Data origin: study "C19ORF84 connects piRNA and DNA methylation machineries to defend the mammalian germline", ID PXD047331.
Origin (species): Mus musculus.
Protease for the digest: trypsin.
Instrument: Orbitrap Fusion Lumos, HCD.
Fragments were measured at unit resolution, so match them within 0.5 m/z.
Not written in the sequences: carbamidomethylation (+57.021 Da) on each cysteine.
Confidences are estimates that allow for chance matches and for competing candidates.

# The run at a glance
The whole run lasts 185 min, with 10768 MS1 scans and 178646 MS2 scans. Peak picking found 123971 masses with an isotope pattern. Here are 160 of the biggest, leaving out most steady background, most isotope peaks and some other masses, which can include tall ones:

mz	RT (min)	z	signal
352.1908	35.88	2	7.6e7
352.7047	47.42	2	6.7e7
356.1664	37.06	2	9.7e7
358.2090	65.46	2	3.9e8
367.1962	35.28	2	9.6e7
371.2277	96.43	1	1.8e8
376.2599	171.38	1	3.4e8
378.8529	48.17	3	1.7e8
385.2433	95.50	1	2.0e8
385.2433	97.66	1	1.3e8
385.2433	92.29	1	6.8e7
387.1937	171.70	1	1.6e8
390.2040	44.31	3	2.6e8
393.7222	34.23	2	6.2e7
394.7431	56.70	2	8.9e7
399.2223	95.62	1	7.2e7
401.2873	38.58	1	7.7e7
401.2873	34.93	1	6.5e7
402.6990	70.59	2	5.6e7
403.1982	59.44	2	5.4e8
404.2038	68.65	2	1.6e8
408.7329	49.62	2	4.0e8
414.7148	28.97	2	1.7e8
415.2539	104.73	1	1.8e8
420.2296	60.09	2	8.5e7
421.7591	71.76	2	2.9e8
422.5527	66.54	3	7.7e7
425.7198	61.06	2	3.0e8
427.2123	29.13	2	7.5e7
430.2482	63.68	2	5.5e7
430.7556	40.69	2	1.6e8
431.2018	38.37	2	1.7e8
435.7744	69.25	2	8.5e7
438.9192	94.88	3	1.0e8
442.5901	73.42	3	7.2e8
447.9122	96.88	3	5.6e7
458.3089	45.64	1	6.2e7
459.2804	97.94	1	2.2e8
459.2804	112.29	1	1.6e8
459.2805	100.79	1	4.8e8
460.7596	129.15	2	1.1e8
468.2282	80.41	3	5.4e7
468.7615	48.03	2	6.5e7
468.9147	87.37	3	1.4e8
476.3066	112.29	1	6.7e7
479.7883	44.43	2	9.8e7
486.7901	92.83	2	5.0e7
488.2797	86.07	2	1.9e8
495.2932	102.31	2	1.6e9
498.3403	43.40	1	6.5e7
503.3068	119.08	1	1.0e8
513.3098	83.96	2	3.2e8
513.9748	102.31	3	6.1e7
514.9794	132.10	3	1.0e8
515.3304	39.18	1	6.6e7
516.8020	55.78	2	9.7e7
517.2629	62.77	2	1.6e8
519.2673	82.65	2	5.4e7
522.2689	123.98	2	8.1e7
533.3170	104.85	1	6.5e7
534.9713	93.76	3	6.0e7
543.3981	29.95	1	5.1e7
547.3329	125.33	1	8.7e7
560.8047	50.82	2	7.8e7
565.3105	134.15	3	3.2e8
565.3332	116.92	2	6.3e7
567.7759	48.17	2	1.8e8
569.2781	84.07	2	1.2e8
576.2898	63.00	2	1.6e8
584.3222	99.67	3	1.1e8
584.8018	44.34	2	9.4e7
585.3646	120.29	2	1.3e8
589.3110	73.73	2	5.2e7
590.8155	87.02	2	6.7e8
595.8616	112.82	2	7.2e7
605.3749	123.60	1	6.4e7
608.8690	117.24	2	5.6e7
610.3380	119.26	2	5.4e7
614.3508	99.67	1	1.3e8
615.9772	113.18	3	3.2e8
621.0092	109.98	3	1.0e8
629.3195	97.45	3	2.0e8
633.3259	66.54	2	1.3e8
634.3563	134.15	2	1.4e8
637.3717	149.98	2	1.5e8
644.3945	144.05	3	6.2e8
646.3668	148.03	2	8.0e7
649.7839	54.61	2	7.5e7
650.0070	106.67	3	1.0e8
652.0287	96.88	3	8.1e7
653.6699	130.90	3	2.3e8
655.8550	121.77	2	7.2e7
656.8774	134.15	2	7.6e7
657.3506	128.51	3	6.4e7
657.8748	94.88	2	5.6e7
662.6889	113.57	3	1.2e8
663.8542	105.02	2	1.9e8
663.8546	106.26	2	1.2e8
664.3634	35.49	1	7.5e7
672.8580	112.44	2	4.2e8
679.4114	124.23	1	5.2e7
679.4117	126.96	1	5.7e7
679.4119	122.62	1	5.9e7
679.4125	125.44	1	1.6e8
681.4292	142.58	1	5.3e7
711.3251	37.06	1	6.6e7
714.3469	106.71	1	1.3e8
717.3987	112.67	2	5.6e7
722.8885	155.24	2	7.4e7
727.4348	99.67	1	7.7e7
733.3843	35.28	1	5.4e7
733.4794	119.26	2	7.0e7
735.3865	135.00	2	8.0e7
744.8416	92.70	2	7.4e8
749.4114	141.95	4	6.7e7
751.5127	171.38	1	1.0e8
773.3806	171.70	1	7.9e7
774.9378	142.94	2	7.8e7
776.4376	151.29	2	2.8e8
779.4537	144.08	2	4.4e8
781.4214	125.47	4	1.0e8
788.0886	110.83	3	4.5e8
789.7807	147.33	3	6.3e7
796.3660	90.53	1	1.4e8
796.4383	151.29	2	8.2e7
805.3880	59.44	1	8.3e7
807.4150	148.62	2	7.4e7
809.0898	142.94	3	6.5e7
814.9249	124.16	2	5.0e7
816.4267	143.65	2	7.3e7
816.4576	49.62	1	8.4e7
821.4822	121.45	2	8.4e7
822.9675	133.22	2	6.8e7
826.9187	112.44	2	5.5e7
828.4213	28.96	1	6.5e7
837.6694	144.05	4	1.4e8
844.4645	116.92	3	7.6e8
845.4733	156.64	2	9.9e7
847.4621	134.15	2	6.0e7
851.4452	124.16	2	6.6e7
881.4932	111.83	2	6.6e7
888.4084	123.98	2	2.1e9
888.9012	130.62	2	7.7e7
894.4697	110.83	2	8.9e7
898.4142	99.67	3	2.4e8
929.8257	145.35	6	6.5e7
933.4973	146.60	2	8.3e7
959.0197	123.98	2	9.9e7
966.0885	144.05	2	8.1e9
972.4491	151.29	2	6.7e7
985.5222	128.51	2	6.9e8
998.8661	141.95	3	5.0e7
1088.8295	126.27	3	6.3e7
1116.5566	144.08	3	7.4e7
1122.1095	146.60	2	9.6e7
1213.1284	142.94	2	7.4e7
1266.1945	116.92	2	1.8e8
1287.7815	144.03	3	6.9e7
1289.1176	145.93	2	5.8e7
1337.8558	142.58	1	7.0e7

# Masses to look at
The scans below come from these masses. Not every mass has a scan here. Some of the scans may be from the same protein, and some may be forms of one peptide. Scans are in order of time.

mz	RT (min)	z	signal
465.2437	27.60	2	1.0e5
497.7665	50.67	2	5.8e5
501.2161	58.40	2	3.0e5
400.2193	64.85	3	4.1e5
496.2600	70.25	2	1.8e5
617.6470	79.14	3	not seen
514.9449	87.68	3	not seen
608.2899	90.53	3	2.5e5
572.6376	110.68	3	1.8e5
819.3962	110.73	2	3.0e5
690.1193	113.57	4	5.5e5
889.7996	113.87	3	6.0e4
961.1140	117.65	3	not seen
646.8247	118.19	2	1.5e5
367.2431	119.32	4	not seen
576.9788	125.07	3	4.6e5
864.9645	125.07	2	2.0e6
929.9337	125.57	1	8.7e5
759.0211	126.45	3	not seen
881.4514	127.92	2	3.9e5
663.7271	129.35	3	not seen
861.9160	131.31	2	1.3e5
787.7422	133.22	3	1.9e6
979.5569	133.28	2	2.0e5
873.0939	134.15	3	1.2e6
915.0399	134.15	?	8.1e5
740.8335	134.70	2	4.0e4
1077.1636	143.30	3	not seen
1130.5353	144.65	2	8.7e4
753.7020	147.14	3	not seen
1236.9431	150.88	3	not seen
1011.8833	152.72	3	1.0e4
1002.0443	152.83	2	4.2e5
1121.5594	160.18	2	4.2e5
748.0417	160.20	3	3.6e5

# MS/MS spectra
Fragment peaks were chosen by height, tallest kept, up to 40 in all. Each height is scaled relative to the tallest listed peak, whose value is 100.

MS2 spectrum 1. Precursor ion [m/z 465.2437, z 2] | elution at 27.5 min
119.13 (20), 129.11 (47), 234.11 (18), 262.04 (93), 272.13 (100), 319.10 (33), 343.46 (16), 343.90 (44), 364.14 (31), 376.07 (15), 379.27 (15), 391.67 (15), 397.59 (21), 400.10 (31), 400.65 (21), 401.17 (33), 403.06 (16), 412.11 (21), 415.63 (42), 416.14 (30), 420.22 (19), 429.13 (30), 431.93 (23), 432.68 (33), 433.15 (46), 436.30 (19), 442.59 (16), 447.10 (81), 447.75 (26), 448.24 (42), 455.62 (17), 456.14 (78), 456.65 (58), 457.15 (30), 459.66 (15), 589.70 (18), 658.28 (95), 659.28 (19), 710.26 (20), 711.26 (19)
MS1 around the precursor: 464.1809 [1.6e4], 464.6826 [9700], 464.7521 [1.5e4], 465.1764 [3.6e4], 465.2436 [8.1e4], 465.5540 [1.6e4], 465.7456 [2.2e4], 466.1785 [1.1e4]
Peptide candidates:
  KDREEPR (about even, 40%)
Source protein: Piwi-like protein 2 (Piwil2, Q8CDG1), if the peptide is right
Interpreted peaks:
  272.13 y2
  658.28 b5
  456.14 p-H2O²⁺
  343.90 y5²⁺
  401.17 y3
  400.10 b3
  659.28 b5 M+1

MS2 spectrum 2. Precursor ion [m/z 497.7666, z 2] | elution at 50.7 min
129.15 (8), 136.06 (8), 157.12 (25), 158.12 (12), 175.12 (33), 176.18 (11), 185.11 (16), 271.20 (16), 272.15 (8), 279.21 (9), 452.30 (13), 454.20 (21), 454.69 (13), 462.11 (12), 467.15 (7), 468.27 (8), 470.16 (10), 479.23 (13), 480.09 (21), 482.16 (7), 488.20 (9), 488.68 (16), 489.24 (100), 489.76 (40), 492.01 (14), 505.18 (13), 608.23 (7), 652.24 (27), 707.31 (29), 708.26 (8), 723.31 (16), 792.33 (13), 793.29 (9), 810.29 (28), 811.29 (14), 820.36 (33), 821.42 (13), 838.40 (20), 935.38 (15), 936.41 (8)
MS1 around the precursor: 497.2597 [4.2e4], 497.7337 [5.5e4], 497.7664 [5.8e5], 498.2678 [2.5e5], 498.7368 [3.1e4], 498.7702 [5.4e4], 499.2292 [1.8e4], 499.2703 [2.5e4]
Peptide candidates:
  RACYGVLR (more likely than not, 80%)
Source protein: Small ribosomal subunit protein uS3 (Rps3, P62908), if the peptide is right
Interpreted peaks:
  175.12 y1
  820.36 b7
  707.31 b6
  157.12 y1-H2O
  838.40 y7
  271.20 y2-NH3
  488.68 p-H2O²⁺
  821.42 b7 M+1
  129.15 a1
  708.26 b6 M+1
  136.06 imm(Y)
  608.23 b5

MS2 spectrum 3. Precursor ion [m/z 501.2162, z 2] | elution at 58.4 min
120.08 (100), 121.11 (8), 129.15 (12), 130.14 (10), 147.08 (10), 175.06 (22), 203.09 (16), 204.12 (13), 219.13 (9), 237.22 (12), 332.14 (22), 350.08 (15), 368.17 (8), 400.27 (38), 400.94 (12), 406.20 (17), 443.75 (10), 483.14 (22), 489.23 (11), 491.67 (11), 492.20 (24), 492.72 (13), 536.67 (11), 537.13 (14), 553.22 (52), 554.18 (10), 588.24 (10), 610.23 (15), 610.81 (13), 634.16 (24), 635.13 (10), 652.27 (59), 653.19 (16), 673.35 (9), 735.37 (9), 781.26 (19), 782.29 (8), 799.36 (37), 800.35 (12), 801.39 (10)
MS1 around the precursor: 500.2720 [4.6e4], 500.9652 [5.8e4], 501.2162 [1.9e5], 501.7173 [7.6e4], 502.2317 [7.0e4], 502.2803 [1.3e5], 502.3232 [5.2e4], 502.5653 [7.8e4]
Peptide candidates:
  DSFVM[+15.9949]SDGK (almost certain, 99%)
Source protein: Piwi-like protein 2 (Piwil2, Q8CDG1)
Interpreted peaks:
  120.08 imm(F)
  652.27 y6
  553.22 y5
  400.27 y7²⁺
  799.36 y7
  492.20 p-H2O²⁺
  332.14 b3-H2O
  175.06 a2
  406.20 y4
  653.19 y6 M+1
  203.09 b2
  350.08 b3
  204.12 y2
  800.35 y7 M+1
  129.15 y1-H2O
  443.75 y8²⁺
  147.08 y1
  554.18 y5 M+1

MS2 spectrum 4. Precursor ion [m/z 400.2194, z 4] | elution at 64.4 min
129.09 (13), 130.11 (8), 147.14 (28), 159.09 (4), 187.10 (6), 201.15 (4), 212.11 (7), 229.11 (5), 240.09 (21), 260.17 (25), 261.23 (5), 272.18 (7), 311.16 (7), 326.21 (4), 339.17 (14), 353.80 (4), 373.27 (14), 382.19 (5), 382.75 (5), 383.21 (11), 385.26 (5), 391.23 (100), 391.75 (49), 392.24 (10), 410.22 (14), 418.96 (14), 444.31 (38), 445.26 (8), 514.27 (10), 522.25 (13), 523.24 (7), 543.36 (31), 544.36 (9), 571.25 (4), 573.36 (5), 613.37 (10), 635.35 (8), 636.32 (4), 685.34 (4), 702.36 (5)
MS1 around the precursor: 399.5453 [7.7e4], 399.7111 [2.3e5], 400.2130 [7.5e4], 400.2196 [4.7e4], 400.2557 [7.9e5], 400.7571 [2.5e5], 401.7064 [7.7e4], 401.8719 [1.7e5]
Peptide candidates:
  SPSLASQLQAAVAPEK as its M+1 isotope (highly likely, 95%)
Source protein: Arf-GAP with Rho-GAP domain, ANK repeat and PH domain-containing protein 2 (Arap2, Q8BZ05)
Interpreted peaks:
  444.31 y4
  543.36 y5 or b6
  147.14 y1
  373.27 y3
  129.09 y1-H2O
  445.26 y4 M+1
  385.26 b4
  685.34 y7

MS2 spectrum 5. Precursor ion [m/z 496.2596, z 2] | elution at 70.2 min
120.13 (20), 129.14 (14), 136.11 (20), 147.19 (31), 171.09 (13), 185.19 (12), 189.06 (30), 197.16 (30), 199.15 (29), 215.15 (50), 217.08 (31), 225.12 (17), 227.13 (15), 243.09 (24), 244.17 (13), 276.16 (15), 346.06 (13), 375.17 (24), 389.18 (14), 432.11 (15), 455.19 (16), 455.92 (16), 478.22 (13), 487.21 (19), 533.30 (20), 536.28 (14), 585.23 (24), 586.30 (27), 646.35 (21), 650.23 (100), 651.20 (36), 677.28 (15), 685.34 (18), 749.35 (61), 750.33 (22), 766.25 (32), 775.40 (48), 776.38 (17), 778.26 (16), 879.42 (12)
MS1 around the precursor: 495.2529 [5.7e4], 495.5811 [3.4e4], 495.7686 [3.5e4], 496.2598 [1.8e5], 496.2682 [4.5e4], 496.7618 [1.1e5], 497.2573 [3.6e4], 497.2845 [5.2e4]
Peptide candidates:
  ELVNM[+15.9949]LEK (almost certain, 98%)
Source protein: Piwi-like protein 2 (Piwil2, Q8CDG1) (or a close relative)
Interpreted peaks:
  650.23 y5
  749.35 y6
  215.15 a2
  651.20 y5 M+1
  147.19 y1
  586.30 b5-NH3
  375.17 y6²⁺
  243.09 b2
  585.23 b5-H2O
  750.33 y6 M+1
  487.21 p-H2O²⁺
  225.12 b2-H2O
  276.16 y2
  389.18 y3
  129.14 y1-H2O
  536.28 y4

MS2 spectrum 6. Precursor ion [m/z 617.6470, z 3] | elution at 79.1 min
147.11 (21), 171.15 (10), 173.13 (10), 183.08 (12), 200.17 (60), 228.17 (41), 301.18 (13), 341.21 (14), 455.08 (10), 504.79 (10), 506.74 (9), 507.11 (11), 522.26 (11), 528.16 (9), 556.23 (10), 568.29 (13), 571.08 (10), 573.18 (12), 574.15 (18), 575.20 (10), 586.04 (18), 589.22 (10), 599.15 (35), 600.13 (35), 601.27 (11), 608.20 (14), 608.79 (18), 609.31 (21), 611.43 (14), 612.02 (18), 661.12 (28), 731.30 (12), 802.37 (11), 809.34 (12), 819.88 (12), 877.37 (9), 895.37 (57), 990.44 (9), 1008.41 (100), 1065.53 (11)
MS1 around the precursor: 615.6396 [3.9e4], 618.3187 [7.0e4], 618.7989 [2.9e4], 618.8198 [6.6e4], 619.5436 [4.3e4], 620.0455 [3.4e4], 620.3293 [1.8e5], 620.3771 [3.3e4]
Peptide candidates:
  GNHGGVTSEPLAGGLVEEK (highly likely, 90%)
Source protein: Nuclear receptor coactivator 6 (Ncoa6, Q9JL19)
Interpreted peaks:
  147.11 y1
  612.02 p-H2O³⁺
  608.79 b14-H2O²⁺
  731.30 y7
  522.26 b6
  507.11 y10²⁺
  802.37 y8
  589.22 b13²⁺

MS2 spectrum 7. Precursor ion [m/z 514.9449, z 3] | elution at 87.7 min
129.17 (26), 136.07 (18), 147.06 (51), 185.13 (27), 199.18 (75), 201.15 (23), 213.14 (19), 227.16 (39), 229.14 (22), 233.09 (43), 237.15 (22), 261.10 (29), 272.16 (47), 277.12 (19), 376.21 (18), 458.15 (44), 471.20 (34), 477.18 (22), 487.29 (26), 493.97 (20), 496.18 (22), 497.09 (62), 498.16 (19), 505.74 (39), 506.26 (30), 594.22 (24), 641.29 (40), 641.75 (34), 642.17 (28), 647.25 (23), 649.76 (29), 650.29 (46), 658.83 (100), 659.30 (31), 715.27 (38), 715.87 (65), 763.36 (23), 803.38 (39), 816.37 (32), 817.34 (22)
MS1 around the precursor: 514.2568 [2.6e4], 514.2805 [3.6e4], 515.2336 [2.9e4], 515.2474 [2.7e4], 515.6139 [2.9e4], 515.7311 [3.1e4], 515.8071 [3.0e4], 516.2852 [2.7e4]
Peptide candidates:
  LLEM[+15.9949]VATHVGSLEK (highly likely, 90%)
Source protein: Kinetochore protein NDC80 homolog (Ndc80, Q9D0F1)
Interpreted peaks:
  658.83 y12²⁺
  199.18 a2
  147.06 y1
  227.16 b2
  505.74 b9²⁺
  715.27 y13²⁺
  471.20 y9²⁺
  129.17 y1-H2O
  594.22 y11²⁺
  376.21 y7-H2O²⁺

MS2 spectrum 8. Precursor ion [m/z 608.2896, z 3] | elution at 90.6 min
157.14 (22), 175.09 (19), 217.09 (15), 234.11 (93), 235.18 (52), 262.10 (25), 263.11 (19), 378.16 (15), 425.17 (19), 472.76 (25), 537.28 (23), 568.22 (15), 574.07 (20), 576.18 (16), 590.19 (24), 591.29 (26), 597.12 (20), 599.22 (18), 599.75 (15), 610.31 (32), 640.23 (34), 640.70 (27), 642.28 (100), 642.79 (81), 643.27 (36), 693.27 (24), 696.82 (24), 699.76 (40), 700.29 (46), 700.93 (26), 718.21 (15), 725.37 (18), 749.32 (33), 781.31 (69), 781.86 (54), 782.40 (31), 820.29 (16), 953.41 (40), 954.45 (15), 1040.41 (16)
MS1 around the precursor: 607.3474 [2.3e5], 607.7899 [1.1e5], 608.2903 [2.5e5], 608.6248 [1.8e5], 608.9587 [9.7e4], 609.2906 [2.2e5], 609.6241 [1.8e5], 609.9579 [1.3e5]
Peptide candidates:
  NFYDPTSAM[+15.9949]VLQQHR (highly likely, 90%)
Source protein: Piwi-like protein 2 (Piwil2, Q8CDG1)
Interpreted peaks:
  642.28 y11²⁺
  234.11 a2
  781.31 y13²⁺
  700.29 y12²⁺
  262.10 b2
  175.09 y1
  425.17 b3
  568.22 y4

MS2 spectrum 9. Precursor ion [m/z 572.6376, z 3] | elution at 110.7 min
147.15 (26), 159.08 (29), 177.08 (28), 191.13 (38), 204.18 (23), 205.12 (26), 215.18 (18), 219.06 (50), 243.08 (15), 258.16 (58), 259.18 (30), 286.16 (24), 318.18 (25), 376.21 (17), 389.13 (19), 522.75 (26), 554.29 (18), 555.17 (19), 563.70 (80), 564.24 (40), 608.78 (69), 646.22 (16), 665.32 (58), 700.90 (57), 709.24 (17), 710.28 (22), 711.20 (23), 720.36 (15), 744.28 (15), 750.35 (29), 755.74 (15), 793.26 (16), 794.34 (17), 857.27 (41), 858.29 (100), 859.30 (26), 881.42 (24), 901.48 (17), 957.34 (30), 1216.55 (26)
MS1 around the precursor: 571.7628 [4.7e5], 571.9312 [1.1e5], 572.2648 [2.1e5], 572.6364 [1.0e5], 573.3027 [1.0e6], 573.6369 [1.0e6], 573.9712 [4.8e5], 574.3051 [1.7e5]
Peptide candidates:
  NQEQGDSAALGKSAVLK (about even, 40%)
Source protein: Isoform 2 of Protein SHQ1 homolog (Shq1, Q7TMX5-2), if the peptide is right
Interpreted peaks:
  608.78 y13²⁺
  957.34 y10
  147.15 y1
  522.75 y11²⁺
  1216.55 y13
  901.48 b9
  243.08 b2 or y2-NH3

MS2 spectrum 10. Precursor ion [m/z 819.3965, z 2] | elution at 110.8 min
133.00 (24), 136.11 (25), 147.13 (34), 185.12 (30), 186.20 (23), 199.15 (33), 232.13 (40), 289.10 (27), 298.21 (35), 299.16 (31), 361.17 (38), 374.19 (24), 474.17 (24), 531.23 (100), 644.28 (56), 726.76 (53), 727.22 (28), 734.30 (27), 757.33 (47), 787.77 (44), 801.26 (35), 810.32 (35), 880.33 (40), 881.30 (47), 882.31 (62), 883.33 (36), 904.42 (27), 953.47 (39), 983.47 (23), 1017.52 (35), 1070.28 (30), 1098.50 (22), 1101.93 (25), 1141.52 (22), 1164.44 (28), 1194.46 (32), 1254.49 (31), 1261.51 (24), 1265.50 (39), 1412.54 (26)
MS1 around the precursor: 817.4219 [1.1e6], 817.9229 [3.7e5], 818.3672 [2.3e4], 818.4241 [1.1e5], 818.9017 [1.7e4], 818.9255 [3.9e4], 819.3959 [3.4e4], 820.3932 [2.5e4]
Peptide candidates:
  NACQM[+15.9949]LM[+15.9949]ILGLEGR (almost certain, 99%)
Source protein: Cullin-3 (Cul3, Q9JLV5)
Interpreted peaks:
  531.23 y5
  644.28 y6
  726.76 y12²⁺
  757.33 y7
  881.30 b7
  232.13 y2
  361.17 y3
  810.32 p-H2O²⁺
  1017.52 y9
  1164.44 b10
  904.42 y8
  734.30 b6
  474.17 b4 or y4

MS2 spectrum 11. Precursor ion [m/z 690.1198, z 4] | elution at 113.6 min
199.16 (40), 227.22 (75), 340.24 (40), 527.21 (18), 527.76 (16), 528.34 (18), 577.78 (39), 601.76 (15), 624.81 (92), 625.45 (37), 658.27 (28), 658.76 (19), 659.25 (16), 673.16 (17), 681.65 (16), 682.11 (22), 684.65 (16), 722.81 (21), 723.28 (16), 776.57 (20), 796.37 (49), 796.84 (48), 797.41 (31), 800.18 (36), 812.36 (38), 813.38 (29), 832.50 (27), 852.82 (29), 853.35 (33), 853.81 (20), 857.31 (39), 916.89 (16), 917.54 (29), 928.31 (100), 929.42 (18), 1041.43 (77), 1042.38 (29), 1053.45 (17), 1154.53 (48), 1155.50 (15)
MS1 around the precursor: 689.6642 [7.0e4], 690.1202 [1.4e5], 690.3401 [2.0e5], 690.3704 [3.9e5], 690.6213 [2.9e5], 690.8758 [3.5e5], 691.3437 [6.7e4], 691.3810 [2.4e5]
Peptide candidates:
  FRPVPGSALQIFELCTQEQGKPVR (highly likely, 90%)
Source protein: eEF1A lysine and N-terminal methyltransferase (Mettl13, Q91YR5)
Interpreted peaks:
  796.37 y13²⁺
  812.36 b8
  853.35 y14²⁺
  658.27 y11²⁺
  722.81 y12²⁺
  527.21 b10²⁺
  1053.45 b10
  673.16 y17³⁺
  916.89 y15²⁺
  601.76 y10²⁺

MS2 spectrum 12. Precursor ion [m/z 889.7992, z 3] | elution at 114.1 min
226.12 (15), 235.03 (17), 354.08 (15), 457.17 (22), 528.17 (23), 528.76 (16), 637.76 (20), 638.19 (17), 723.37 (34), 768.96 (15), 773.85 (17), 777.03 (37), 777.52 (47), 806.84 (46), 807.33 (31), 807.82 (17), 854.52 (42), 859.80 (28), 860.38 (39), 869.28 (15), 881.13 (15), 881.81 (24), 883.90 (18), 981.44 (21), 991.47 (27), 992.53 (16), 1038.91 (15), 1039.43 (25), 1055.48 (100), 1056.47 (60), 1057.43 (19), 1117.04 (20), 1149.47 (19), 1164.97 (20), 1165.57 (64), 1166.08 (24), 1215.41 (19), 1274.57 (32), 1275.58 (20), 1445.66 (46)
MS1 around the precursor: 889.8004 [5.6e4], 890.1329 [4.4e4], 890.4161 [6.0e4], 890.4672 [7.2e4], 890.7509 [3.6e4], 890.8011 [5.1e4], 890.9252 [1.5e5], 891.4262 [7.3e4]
Peptide candidates:
  LPQPPALSPTSLHSADPPPVLTM[+15.9949]ER (about even, 60%)
Source protein: Piwi-like protein 2 (Piwil2, Q8CDG1), if the peptide is right
Interpreted peaks:
  1055.48 y9
  1165.57 y22²⁺
  1056.47 y9 M+1
  777.52 y22³⁺
  806.84 b16²⁺
  528.17 y9²⁺
  1117.04 y21²⁺
  226.12 y3²⁺

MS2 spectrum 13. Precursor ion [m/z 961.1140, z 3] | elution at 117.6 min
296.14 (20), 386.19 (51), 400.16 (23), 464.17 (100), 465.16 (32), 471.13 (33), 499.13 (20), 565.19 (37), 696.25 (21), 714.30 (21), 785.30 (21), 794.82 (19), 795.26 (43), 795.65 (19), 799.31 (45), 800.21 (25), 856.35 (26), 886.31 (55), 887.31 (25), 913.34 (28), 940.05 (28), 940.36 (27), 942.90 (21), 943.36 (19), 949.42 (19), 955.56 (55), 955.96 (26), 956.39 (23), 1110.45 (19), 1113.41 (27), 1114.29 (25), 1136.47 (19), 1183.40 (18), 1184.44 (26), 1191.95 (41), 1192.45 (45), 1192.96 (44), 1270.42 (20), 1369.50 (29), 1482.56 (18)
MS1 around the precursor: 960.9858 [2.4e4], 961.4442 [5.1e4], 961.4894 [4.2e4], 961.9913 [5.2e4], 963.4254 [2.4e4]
Peptide candidates:
  [-17.0265]-QGCGIPTHYICVLNTANLSPDHM[+15.9949]QR (highly likely, 90%)
Source protein: Piwi-like protein 2 (Piwil2, Q8CDG1)
Interpreted peaks:
  886.31 y7
  386.19 b4
  799.31 y6
  1192.45 y20²⁺
  795.26 y20³⁺
  471.13 a5
  1369.50 b12
  1113.41 y9
  1184.44 y10
  800.21 y6 M+1
  887.31 y7 M+1
  400.16 y6²⁺
  942.90 y16²⁺
  1270.42 b11
  499.13 b5
  1110.45 b10
  1482.56 b13

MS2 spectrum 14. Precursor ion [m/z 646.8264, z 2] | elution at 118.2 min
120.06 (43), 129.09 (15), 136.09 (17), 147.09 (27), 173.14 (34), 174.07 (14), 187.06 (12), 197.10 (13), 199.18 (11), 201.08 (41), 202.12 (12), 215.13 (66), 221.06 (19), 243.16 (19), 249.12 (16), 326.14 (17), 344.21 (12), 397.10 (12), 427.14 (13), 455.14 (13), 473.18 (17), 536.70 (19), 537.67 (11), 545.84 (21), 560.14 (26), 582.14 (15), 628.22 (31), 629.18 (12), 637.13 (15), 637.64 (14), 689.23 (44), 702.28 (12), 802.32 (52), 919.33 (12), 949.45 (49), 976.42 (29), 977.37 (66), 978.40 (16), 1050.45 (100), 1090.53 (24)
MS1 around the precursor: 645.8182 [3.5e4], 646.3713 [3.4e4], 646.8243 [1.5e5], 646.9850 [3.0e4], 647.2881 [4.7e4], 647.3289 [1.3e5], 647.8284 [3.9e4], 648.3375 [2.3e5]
Peptide candidates:
  EITFLEYYSK (almost certain, 99%)
Source protein: Piwi-like protein 2 (Piwil2, Q8CDG1)
Interpreted peaks:
  1050.45 y8
  215.13 a2
  802.32 y6
  949.45 y7
  689.23 y5
  120.06 imm(F)
  147.09 y1
  560.14 y4
  243.16 b2
  473.18 b4-H2O
  326.14 b3-H2O
  136.09 imm(Y)
  129.09 y1-H2O
  637.64 p-H2O²⁺
  344.21 b3
  397.10 y3

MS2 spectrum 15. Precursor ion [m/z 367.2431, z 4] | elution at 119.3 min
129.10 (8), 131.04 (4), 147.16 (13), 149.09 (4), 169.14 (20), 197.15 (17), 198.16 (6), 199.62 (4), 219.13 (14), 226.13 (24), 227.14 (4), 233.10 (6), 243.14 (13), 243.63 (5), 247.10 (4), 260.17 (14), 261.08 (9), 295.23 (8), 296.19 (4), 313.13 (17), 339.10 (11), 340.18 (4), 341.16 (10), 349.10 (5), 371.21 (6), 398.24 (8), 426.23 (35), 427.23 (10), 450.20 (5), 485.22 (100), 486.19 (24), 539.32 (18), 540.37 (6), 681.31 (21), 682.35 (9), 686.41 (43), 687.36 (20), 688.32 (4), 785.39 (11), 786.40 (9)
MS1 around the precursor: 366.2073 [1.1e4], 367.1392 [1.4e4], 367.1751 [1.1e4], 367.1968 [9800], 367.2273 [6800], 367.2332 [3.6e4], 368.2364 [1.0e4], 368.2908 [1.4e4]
Peptide candidates:
  KAIIIFVPVPQLK (almost certain, 99%)
Source protein: Small ribosomal subunit protein eS7 (Rps7, P62082)
Interpreted peaks:
  485.22 y4
  686.41 b6
  426.23 b4
  486.19 y4 M+1
  681.31 y6
  687.36 b6 M+1
  539.32 b5
  313.13 b3
  260.17 y2
  147.16 y1
  243.14 y2-NH3 or y4²⁺
  785.39 b7
  427.23 b4 M+1
  341.16 y6²⁺
  682.35 y6 M+1
  295.23 b3-H2O
  398.24 a4
  129.10 y1-H2O
  371.21 y3-NH3
  540.37 b5 M+1

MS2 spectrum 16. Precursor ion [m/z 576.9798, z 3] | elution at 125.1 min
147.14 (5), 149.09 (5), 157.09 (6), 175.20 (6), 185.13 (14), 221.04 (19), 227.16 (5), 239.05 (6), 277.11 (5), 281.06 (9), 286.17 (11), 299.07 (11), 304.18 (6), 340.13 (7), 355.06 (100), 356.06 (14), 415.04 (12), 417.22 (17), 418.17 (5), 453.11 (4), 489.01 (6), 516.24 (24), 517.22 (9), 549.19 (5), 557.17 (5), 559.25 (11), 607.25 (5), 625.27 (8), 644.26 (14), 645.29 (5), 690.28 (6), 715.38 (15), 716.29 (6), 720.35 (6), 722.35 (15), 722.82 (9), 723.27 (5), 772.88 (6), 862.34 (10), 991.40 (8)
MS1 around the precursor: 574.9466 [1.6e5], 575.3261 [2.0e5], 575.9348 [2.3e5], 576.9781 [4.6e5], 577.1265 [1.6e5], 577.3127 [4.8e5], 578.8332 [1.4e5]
Peptide candidates:
  LATPELLEM[+15.9949]AQVLER (almost certain, 99%)
Source protein: eEF1A lysine and N-terminal methyltransferase (Mettl13, Q91YR5)
Interpreted peaks:
  355.06 a4
  516.24 y4
  417.22 y3
  722.35 y12²⁺
  715.38 y6
  644.26 y5
  185.13 b2
  286.17 b3
  862.34 y7
  517.22 y4 M+1
  991.40 y8
  625.27 b6
  304.18 y2
  716.29 y6 M+1
  175.20 y1
  772.88 y13²⁺
  720.35 b7-H2O
  645.29 y5 M+1
  418.17 y3 M+1

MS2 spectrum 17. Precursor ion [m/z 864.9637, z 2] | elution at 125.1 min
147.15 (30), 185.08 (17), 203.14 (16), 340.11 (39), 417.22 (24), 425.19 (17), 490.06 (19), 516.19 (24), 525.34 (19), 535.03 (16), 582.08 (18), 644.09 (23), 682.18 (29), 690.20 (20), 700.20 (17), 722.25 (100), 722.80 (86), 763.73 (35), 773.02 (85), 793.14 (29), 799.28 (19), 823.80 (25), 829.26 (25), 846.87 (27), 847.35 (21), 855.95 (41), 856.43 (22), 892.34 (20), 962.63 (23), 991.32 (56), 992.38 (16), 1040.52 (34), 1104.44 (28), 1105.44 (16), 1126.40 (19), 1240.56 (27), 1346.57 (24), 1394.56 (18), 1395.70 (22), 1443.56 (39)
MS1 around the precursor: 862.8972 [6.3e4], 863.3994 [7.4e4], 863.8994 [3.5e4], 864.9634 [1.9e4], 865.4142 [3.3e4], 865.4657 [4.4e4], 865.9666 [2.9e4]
Same neutral mass as scan 16, in a different charge state and at about the same time. Recurring here: that scan's b2, y3, y4, y8, y12²⁺ and y13²⁺.
Peptide candidates:
  LATPELLEM[+15.9949]AQVLER (almost certain, 99%)
Source protein: eEF1A lysine and N-terminal methyltransferase (Mettl13, Q91YR5)
Interpreted peaks:
  722.25 y12²⁺
  773.02 y13²⁺
  991.32 y8
  855.95 p-H2O²⁺
  1443.56 y12
  763.73 y13-H2O²⁺
  1104.44 y9
  1346.57 y11
  417.22 y3
  516.19 y4
  799.28 y14-H2O²⁺
  185.08 b2
  992.38 y8 M+1
  1105.44 y9 M+1

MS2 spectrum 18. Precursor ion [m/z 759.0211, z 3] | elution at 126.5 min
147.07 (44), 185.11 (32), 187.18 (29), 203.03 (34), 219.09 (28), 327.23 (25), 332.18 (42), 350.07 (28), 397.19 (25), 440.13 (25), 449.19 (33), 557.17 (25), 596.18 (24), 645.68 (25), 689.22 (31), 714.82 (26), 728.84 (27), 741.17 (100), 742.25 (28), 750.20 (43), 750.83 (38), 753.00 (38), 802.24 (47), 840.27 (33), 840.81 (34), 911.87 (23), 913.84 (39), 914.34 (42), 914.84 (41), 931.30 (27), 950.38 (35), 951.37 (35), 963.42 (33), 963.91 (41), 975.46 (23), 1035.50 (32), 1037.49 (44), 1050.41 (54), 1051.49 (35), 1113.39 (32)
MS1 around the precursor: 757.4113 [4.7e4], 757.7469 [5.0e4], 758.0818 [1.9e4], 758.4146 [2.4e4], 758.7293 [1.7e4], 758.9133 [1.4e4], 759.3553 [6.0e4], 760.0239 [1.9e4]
Compared with scan 3, this peptide measures about 1273.62 Da heavier. Shared peaks include scan 3's b2, b3 and y1. Shifted by that mass, divided by the ion's charge: that scan's y7²⁺ to 1037.49 (y17²⁺ here).
Peptide candidates:
  DSFVM[+15.9949]SDGKEITFLEYYSK (almost certain, 99%)
Source protein: Piwi-like protein 2 (Piwil2, Q8CDG1)
Interpreted peaks:
  1050.41 y8
  802.24 y6
  1037.49 y17²⁺
  147.07 y1
  914.34 y15²⁺
  963.91 y16²⁺
  753.00 p-H2O³⁺
  1051.49 y8 M+1
  203.03 b2
  840.81 y14²⁺
  449.19 b4
  689.22 y5
  350.07 b3
  397.19 y3
  557.17 b10²⁺
  596.18 b5

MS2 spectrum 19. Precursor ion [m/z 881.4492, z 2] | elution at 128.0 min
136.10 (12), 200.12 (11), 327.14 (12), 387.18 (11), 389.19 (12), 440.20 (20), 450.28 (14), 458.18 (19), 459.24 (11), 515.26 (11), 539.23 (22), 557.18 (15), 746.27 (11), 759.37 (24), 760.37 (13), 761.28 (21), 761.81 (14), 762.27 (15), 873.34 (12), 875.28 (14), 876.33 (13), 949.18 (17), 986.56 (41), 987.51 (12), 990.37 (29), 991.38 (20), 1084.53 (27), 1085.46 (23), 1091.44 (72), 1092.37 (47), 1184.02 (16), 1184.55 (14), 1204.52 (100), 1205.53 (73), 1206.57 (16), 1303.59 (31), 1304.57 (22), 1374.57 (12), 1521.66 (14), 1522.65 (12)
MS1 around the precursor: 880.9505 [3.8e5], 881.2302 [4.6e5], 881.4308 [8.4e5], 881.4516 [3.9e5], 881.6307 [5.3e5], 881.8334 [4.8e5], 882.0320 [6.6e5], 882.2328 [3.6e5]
Peptide candidates:
  GTLDAVLTDEEEVTLR as its M+1 isotope (almost certain, 99%)
Source protein: eEF1A lysine and N-terminal methyltransferase (Mettl13, Q91YR5)
Interpreted peaks:
  1204.52 y10
  1205.53 y10 M+1
  1091.44 y9
  1092.37 y9 M+1
  1303.59 y11
  990.37 y8
  539.23 b6-H2O
  1304.57 y11 M+1
  991.38 y8 M+1
  440.20 b5-H2O
  458.18 b5
  557.18 b6
  875.28 y7
  389.19 y3
  1374.57 y12
  387.18 b4
  746.27 y6

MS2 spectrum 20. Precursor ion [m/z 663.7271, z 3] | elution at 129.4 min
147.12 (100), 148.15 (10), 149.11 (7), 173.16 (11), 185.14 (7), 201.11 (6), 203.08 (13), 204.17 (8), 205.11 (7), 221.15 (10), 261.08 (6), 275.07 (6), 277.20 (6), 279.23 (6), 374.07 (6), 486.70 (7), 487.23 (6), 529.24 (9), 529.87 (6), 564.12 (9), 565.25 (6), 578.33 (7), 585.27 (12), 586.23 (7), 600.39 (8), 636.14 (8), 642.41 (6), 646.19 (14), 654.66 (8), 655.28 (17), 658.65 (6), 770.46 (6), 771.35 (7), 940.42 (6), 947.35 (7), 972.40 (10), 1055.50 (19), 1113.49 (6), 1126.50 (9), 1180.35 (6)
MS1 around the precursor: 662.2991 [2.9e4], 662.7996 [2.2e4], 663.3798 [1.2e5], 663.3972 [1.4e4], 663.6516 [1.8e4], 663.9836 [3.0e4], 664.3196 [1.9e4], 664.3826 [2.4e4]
Peptide candidates: no confident match

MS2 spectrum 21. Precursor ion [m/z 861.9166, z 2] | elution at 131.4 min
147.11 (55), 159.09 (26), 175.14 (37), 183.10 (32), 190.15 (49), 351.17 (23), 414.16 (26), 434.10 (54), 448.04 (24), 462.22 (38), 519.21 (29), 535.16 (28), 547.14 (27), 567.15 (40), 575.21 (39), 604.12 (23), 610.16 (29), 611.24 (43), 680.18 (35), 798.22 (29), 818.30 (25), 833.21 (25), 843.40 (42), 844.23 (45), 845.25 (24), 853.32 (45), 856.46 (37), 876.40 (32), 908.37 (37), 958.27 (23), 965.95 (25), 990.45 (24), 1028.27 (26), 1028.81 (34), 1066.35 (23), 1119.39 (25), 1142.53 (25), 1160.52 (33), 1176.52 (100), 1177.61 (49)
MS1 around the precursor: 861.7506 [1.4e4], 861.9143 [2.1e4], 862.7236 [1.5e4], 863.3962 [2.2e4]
Peptide candidates:
  [+42.0106]-M[+15.9949]EDLGENTTVLSSLR (almost certain, 99%)
Source protein: Mitotic spindle assembly checkpoint protein MAD1 (Mad1l1, Q9WTX8)
Interpreted peaks:
  1176.52 y11
  434.10 b3
  1177.61 y11 M+1
  190.15 b1
  575.21 y5
  462.22 y4
  175.14 y1
  876.40 y8
  519.21 a4
  547.14 b4
  1119.39 y10
  990.45 y9
  604.12 b5

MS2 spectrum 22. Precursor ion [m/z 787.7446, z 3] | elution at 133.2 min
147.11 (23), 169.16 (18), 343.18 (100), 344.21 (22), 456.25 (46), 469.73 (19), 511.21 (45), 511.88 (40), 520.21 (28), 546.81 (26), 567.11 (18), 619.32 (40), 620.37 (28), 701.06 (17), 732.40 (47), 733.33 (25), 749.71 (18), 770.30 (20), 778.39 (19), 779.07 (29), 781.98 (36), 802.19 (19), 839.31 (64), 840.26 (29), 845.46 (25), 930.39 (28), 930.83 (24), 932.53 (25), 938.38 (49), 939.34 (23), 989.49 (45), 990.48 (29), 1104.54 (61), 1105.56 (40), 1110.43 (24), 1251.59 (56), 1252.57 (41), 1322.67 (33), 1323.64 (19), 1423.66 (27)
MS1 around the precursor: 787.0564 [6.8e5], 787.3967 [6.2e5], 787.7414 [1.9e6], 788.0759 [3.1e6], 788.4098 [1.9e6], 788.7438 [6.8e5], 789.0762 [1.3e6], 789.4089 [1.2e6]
Peptide candidates:
  DHQSVTGNVTAFDGSILYLPVK (almost certain, 99%)
Source protein: Piwi-like protein 2 (Piwil2, Q8CDG1)
Interpreted peaks:
  343.18 y3
  839.31 b8
  1104.54 y10
  1251.59 y11
  938.38 b9
  732.40 y6
  456.25 y4
  989.49 y9
  1252.57 y11 M+1
  619.32 y5
  1105.56 y10 M+1
  781.98 p-H2O³⁺
  1322.67 y12
  990.48 y9 M+1
  840.26 b8 M+1
  520.21 b10²⁺
  1423.66 y13
  546.81 b11-H2O²⁺
  932.53 y8
  733.33 y6 M+1
  845.46 y7
  1110.43 b11
  939.34 b9 M+1
  147.11 y1
  1323.64 y12 M+1
  469.73 b9²⁺
  567.11 b5
  749.71 y21³⁺ or b15-H2O²⁺

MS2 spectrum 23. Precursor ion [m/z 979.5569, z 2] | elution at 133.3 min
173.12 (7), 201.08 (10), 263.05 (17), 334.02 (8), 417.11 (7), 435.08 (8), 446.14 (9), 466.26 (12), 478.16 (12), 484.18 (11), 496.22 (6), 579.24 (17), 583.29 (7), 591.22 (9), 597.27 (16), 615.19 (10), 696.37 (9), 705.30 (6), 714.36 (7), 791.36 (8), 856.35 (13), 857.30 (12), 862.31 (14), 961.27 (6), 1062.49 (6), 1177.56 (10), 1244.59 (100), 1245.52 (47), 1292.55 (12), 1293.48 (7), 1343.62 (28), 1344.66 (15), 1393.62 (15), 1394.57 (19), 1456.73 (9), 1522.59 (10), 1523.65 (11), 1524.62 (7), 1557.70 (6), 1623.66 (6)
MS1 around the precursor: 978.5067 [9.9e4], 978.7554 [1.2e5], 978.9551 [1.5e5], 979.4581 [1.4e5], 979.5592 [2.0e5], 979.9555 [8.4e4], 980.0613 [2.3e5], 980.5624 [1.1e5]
Peptide candidates:
  SIVTTLVPSELISTAPTTK (highly likely, 90%)
Source protein: Nuclear receptor coactivator 6 (Ncoa6, Q9JL19)
Interpreted peaks:
  1244.59 y12
  1245.52 y12 M+1
  1343.62 y13
  597.27 b6-H2O
  1344.66 y13 M+1
  466.26 y9²⁺
  484.18 b5-H2O
  615.19 b6
  201.08 b2
  446.14 y4
  696.37 b7-H2O
  1456.73 y14
  173.12 a2
  714.36 b7
  705.30 y7
  1557.70 y15

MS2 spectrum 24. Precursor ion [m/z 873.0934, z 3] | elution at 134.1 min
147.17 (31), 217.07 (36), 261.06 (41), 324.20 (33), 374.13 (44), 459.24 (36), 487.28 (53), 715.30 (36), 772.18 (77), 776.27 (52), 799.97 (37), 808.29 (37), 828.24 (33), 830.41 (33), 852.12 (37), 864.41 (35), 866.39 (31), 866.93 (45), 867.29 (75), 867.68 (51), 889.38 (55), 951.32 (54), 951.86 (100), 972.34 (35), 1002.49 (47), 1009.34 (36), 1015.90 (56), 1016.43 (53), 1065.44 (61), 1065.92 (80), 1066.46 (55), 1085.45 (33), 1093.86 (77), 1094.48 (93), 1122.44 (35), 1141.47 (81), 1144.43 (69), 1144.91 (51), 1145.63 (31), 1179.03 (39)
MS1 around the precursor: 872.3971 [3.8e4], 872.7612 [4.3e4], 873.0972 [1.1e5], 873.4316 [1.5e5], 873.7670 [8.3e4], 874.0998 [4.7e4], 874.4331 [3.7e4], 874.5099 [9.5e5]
Peptide candidates:
  ESLTGVDVLREEASEILEEM[+15.9949]SHK (almost certain, 99%)
Source protein: Dihydroxyacetone phosphate acyltransferase (Gnpat, P98192)
Interpreted peaks:
  1094.48 y19²⁺
  1065.92 y18²⁺
  867.29 p-H2O³⁺
  1144.43 y20²⁺
  1015.90 y17²⁺
  889.38 y7
  776.27 y6
  1002.49 y8
  808.29 b15²⁺
  217.07 b2
  830.41 y22³⁺
  147.17 y1

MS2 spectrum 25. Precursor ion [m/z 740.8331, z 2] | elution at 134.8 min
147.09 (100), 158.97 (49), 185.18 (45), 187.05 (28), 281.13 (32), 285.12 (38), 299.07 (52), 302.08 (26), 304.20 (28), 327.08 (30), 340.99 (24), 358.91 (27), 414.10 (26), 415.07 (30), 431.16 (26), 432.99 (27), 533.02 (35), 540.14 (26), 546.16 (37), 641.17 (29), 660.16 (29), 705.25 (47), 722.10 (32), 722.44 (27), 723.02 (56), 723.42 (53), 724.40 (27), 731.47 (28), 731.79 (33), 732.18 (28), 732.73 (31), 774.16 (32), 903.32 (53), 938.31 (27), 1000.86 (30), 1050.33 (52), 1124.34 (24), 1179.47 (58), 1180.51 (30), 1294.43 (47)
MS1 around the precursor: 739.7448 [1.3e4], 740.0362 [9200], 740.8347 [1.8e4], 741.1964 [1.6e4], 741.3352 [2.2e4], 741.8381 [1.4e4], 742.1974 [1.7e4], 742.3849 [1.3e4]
Peptide candidates:
  WDEFEDLLEER (almost certain, 99%)
Source protein: Dihydroxyacetone phosphate acyltransferase (Gnpat, P98192)
Interpreted peaks:
  1179.47 y9
  903.32 y7
  1050.33 y8
  1294.43 y10
  546.16 y4
  731.79 p-H2O²⁺
  774.16 y6
  415.07 y3-H2O
  1180.51 y9 M+1
  641.17 y5-H2O
  304.20 y2
  432.99 y3
  302.08 b2
  431.16 b3

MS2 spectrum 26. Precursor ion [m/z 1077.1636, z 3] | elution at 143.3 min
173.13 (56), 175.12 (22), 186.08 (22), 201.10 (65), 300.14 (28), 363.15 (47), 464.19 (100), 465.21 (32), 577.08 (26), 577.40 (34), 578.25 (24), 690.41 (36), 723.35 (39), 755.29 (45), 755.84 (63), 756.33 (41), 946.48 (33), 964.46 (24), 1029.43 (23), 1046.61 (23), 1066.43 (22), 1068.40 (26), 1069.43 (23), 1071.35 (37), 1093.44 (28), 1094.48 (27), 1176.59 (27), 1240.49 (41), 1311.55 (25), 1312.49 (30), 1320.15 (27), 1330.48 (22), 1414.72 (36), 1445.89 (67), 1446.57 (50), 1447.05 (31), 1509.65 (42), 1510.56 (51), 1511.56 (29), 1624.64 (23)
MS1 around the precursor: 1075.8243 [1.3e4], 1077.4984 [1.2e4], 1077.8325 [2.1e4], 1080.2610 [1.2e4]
Peptide candidates:
  TVVSEFYDEM[+15.9949]IFQDPTAMM[+31.9898]QQLLTTSR (more likely than not, 65%)
  TVVSEFYDEM[+15.9949]IFQDPTAM[+31.9898]MQQLLTTSR (less likely, 20%)
Source protein: YEATS domain-containing protein 4 (Yeats4, Q9CR11)
Interpreted peaks for the leading candidate:
  464.19 y4
  201.10 b2
  755.84 y13²⁺
  173.13 a2
  363.15 y3
  1509.65 y13
  1240.49 y10
  1071.35 p-H2O³⁺
  690.41 y6
  577.40 y5
  946.48 y8
  465.21 y4 M+1
  1312.49 b11-H2O
  300.14 b3
  1311.55 y11
  1624.64 y14
  1330.48 b11
  175.12 y1

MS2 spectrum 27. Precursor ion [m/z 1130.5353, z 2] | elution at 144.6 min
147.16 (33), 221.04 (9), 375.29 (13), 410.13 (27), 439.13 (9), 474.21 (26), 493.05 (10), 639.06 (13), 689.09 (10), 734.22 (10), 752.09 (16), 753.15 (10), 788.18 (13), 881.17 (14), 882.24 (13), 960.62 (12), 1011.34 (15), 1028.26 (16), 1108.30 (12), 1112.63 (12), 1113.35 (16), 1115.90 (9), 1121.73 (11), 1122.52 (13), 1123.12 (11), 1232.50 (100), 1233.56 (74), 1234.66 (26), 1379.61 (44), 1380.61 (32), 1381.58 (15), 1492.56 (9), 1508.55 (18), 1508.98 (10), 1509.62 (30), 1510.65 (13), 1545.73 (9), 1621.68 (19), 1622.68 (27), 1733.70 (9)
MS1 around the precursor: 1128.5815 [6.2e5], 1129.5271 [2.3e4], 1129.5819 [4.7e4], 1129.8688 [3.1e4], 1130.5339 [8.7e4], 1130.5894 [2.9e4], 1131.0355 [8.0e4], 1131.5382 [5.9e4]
Peptide candidates:
  M[+15.9949]DM[+15.9949]TQLEFPDATFQVVLDK (highly likely, 90%)
Source protein: eEF1A lysine and N-terminal methyltransferase (Mettl13, Q91YR5)
Interpreted peaks:
  1232.50 y11
  1233.56 y11 M+1
  1379.61 y12
  147.16 y1
  1380.61 y12 M+1
  410.13 b3
  474.21 y4
  1621.68 y14
  1508.55 y13
  1028.26 b8
  752.09 b6
  1011.34 b8-NH3
  881.17 b7
  639.06 b5
  1108.30 b9-NH3
  1121.73 p-H2O²⁺
  734.22 b6-H2O
  493.05 b4-H2O
  753.15 b6 M+1

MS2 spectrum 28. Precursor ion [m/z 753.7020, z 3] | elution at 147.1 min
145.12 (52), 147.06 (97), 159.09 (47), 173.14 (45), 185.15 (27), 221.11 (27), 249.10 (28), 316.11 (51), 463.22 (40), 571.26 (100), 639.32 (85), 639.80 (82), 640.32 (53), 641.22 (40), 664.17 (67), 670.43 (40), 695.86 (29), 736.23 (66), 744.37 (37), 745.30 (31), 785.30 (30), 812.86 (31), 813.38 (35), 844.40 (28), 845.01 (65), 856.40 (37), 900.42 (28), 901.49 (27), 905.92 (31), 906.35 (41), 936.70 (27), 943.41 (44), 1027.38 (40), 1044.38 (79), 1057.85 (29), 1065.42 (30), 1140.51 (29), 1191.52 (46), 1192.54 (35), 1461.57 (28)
Peptide candidates:
  TAFEWYGTYLELCEVLHK (almost certain, 99%)
Source protein: eEF1A lysine and N-terminal methyltransferase (Mettl13, Q91YR5)
Interpreted peaks:
  571.26 y9²⁺
  147.06 y1
  1044.38 y16²⁺
  145.12 a2
  159.09 imm(W)
  173.14 b2
  906.35 y14²⁺
  1027.38 y8
  813.38 y13²⁺
  785.30 y6
  1140.51 y9
  1461.57 y12
  249.10 y4²⁺

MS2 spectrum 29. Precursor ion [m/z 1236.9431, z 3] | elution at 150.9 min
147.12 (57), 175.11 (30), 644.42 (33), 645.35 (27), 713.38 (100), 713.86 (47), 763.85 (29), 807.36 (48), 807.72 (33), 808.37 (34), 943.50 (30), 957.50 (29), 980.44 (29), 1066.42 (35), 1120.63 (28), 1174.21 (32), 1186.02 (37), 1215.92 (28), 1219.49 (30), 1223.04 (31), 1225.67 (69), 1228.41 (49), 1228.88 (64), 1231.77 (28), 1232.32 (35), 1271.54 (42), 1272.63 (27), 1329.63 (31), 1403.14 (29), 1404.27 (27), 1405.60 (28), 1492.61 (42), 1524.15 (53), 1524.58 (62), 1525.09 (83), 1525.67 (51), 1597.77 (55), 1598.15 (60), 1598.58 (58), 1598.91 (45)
Peptide candidates:
  GNTELFGGEM[+15.9949]DGDNETLSIVSTPLASASLLDINRR (highly likely, 90%)
Source protein: Integrator complex subunit 5 (Ints5, Q8CHT3)
Interpreted peaks:
  713.38 y13²⁺
  1524.58 y29²⁺
  1598.15 y30²⁺
  807.36 y15²⁺
  1271.54 y24²⁺
  1186.02 y22²⁺
  1329.63 y25²⁺
  175.11 y1
  763.85 y14²⁺
  1403.14 y26²⁺
  957.50 y18²⁺
  1405.60 b28²⁺
  1215.92 y11

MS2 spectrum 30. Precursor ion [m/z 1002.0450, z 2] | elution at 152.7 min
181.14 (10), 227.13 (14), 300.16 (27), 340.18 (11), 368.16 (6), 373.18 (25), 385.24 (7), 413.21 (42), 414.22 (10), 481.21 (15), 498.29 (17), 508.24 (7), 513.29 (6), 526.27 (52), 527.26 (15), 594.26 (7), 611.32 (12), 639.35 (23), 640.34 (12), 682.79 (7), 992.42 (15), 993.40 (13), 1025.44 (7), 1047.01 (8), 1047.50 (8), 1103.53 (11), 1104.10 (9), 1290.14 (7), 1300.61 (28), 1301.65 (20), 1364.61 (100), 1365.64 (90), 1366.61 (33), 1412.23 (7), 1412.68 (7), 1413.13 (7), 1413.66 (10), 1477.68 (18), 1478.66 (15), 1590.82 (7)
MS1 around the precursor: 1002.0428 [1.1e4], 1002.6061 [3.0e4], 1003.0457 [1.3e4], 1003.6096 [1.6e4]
Peptide candidates:
  GEILLLPELSFM[+15.9949]TGIPEK (highly likely, 90%)
Source protein: Piwi-like protein 2 (Piwil2, Q8CDG1)
Interpreted peaks:
  1364.61 y12
  1365.64 y12 M+1
  526.27 b5
  413.21 b4
  300.16 b3
  373.18 y3
  639.35 b6
  1477.68 y13
  498.29 a5
  1478.66 y13 M+1
  527.26 b5 M+1
  640.34 b6 M+1
  611.32 a6
  414.22 b4 M+1
  1047.50 b10-H2O
  1025.44 y9
  385.24 a4
  682.79 y12²⁺
  1590.82 y14
  508.24 b5-H2O
  513.29 y9²⁺

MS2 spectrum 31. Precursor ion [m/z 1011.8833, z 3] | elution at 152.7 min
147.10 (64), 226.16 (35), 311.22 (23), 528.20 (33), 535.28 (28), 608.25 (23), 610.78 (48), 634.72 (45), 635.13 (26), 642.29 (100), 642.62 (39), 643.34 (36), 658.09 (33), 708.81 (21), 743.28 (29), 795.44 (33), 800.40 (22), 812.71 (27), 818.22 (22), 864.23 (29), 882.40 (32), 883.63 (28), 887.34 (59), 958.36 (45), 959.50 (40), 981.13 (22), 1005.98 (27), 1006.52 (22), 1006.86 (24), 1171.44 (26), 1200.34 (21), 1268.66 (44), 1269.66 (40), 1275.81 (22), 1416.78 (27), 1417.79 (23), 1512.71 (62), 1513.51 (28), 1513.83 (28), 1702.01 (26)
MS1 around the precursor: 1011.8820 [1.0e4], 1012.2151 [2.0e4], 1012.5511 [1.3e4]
Peptide candidates:
  LPM[+15.9949]VAGPLSPQLLTSPFPNVASSAPPLTSK (highly likely, 90%)
Source protein: POZ (BTB) and AT hook-containing zinc finger 1 (Patz1, Q5NBY9)
Interpreted peaks:
  642.29 y6
  147.10 y1
  1512.71 y15
  887.34 y9
  610.78 b12²⁺
  634.72 y13²⁺
  958.36 y10
  1268.66 y13
  1269.66 y13 M+1
  795.44 b8
  528.20 b5
  882.40 b9
  864.23 b9-H2O
  1416.78 b14-H2O
  1005.98 p-H2O³⁺
  1171.44 y12
  1417.79 b14-H2O M+1
  800.40 y8
  708.81 y14²⁺ or b14-H2O²⁺

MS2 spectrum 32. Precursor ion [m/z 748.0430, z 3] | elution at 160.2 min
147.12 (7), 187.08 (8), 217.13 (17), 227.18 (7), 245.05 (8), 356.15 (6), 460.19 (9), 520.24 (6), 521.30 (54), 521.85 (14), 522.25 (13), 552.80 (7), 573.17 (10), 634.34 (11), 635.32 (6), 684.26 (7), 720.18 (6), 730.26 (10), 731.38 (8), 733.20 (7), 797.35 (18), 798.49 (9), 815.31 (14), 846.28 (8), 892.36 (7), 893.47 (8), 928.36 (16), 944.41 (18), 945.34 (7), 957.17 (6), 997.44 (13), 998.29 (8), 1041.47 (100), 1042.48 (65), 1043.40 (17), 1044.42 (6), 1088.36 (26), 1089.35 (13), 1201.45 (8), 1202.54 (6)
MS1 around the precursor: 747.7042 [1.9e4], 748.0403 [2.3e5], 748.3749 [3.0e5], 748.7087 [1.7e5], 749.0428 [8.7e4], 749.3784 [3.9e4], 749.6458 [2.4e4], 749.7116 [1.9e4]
Peptide candidates:
  ILEPCSDLCIPFYNVVFR (almost certain, 99%)
Source protein: Piwi-like protein 2 (Piwil2, Q8CDG1)
Interpreted peaks:
  1041.47 y8
  1042.48 y8 M+1
  521.30 y8²⁺
  1088.36 b9
  944.41 y7
  797.35 y6
  928.36 b8
  815.31 b7 or y13²⁺
  1089.35 b9 M+1
  634.34 y5
  798.49 y6 M+1
  1201.45 b10
  227.18 b2
  945.34 y7 M+1
  356.15 b3
  1202.54 b10 M+1
  520.24 y4

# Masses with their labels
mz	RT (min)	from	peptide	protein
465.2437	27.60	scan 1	KDREEPR (only a guess)	Piwil2, if the peptide is right
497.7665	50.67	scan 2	RACYGVLR (uncertain)	Rps3, if the peptide is right
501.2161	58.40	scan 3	DSFVM[+15.9949]SDGK	Piwil2
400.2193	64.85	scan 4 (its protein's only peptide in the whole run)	SPSLASQLQAAVAPEK as its M+1 isotope	Arap2 (rests on one peptide)
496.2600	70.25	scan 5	ELVNM[+15.9949]LEK	Piwil2 (or a close relative)
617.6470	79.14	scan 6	GNHGGVTSEPLAGGLVEEK	Ncoa6
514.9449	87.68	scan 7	LLEM[+15.9949]VATHVGSLEK	Ndc80
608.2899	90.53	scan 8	NFYDPTSAM[+15.9949]VLQQHR	Piwil2
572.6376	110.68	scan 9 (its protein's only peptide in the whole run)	NQEQGDSAALGKSAVLK (only a guess)	Shq1, if the peptide is right (rests on one peptide)
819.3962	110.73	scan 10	NACQM[+15.9949]LM[+15.9949]ILGLEGR	Cul3
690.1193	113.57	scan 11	FRPVPGSALQIFELCTQEQGKPVR	Mettl13
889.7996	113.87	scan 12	LPQPPALSPTSLHSADPPPVLTM[+15.9949]ER (uncertain)	Piwil2, if the peptide is right
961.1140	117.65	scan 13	[-17.0265]-QGCGIPTHYICVLNTANLSPDHM[+15.9949]QR	Piwil2
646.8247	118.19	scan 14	EITFLEYYSK	Piwil2
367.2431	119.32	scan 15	KAIIIFVPVPQLK	Rps7
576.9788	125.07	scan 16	LATPELLEM[+15.9949]AQVLER	Mettl13
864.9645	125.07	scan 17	LATPELLEM[+15.9949]AQVLER	Mettl13
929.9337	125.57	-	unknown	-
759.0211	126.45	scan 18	DSFVM[+15.9949]SDGKEITFLEYYSK	Piwil2
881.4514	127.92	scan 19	GTLDAVLTDEEEVTLR as its M+1 isotope	Mettl13
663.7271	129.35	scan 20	unknown	-
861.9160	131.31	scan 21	[+42.0106]-M[+15.9949]EDLGENTTVLSSLR	Mad1l1
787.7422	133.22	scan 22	DHQSVTGNVTAFDGSILYLPVK	Piwil2
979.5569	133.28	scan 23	SIVTTLVPSELISTAPTTK	Ncoa6
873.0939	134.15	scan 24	ESLTGVDVLREEASEILEEM[+15.9949]SHK	Gnpat
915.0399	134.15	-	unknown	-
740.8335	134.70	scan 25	WDEFEDLLEER	Gnpat
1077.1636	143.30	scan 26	TVVSEFYDEM[+15.9949]IFQDPTAMM[+31.9898]QQLLTTSR (site uncertain)	Yeats4
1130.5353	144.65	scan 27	M[+15.9949]DM[+15.9949]TQLEFPDATFQVVLDK	Mettl13
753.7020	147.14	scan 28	TAFEWYGTYLELCEVLHK	Mettl13
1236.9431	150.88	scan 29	GNTELFGGEM[+15.9949]DGDNETLSIVSTPLASASLLDINRR	Ints5
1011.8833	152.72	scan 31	LPM[+15.9949]VAGPLSPQLLTSPFPNVASSAPPLTSK	Patz1
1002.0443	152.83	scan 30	GEILLLPELSFM[+15.9949]TGIPEK	Piwil2
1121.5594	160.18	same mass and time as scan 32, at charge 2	ILEPCSDLCIPFYNVVFR	Piwil2
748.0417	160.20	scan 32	ILEPCSDLCIPFYNVVFR	Piwil2

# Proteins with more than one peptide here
- Scans 3, 5, 8, 13, 14, 18, 22, 30 and 32: 9 peptides of Piwi-like protein 2 (Piwil2, Q8CDG1). These scans cover residues 261-282, 309-326, 340-354, 438-456, 487-504, 618-625 and 896-920 of its 971 residues. 1 of the peptides could also come from a close relative. Scans 1 and 12 may belong here too.
- Scans 6 and 23: 2 peptides of Nuclear receptor coactivator 6 (Ncoa6, Q9JL19). These scans cover residues 1919-1956 of its 2067 residues.
- Scans 11, 16, 17, 19, 27 and 28: 5 peptides of eEF1A lysine and N-terminal methyltransferase (Mettl13, Q91YR5). These scans cover residues 27-44, 103-137, 212-235 and 659-673 of its 698 residues.
- Scans 24 and 25: 2 peptides of Dihydroxyacetone phosphate acyltransferase (Gnpat, P98192). These scans cover residues 31-41 and 90-112 of its 678 residues.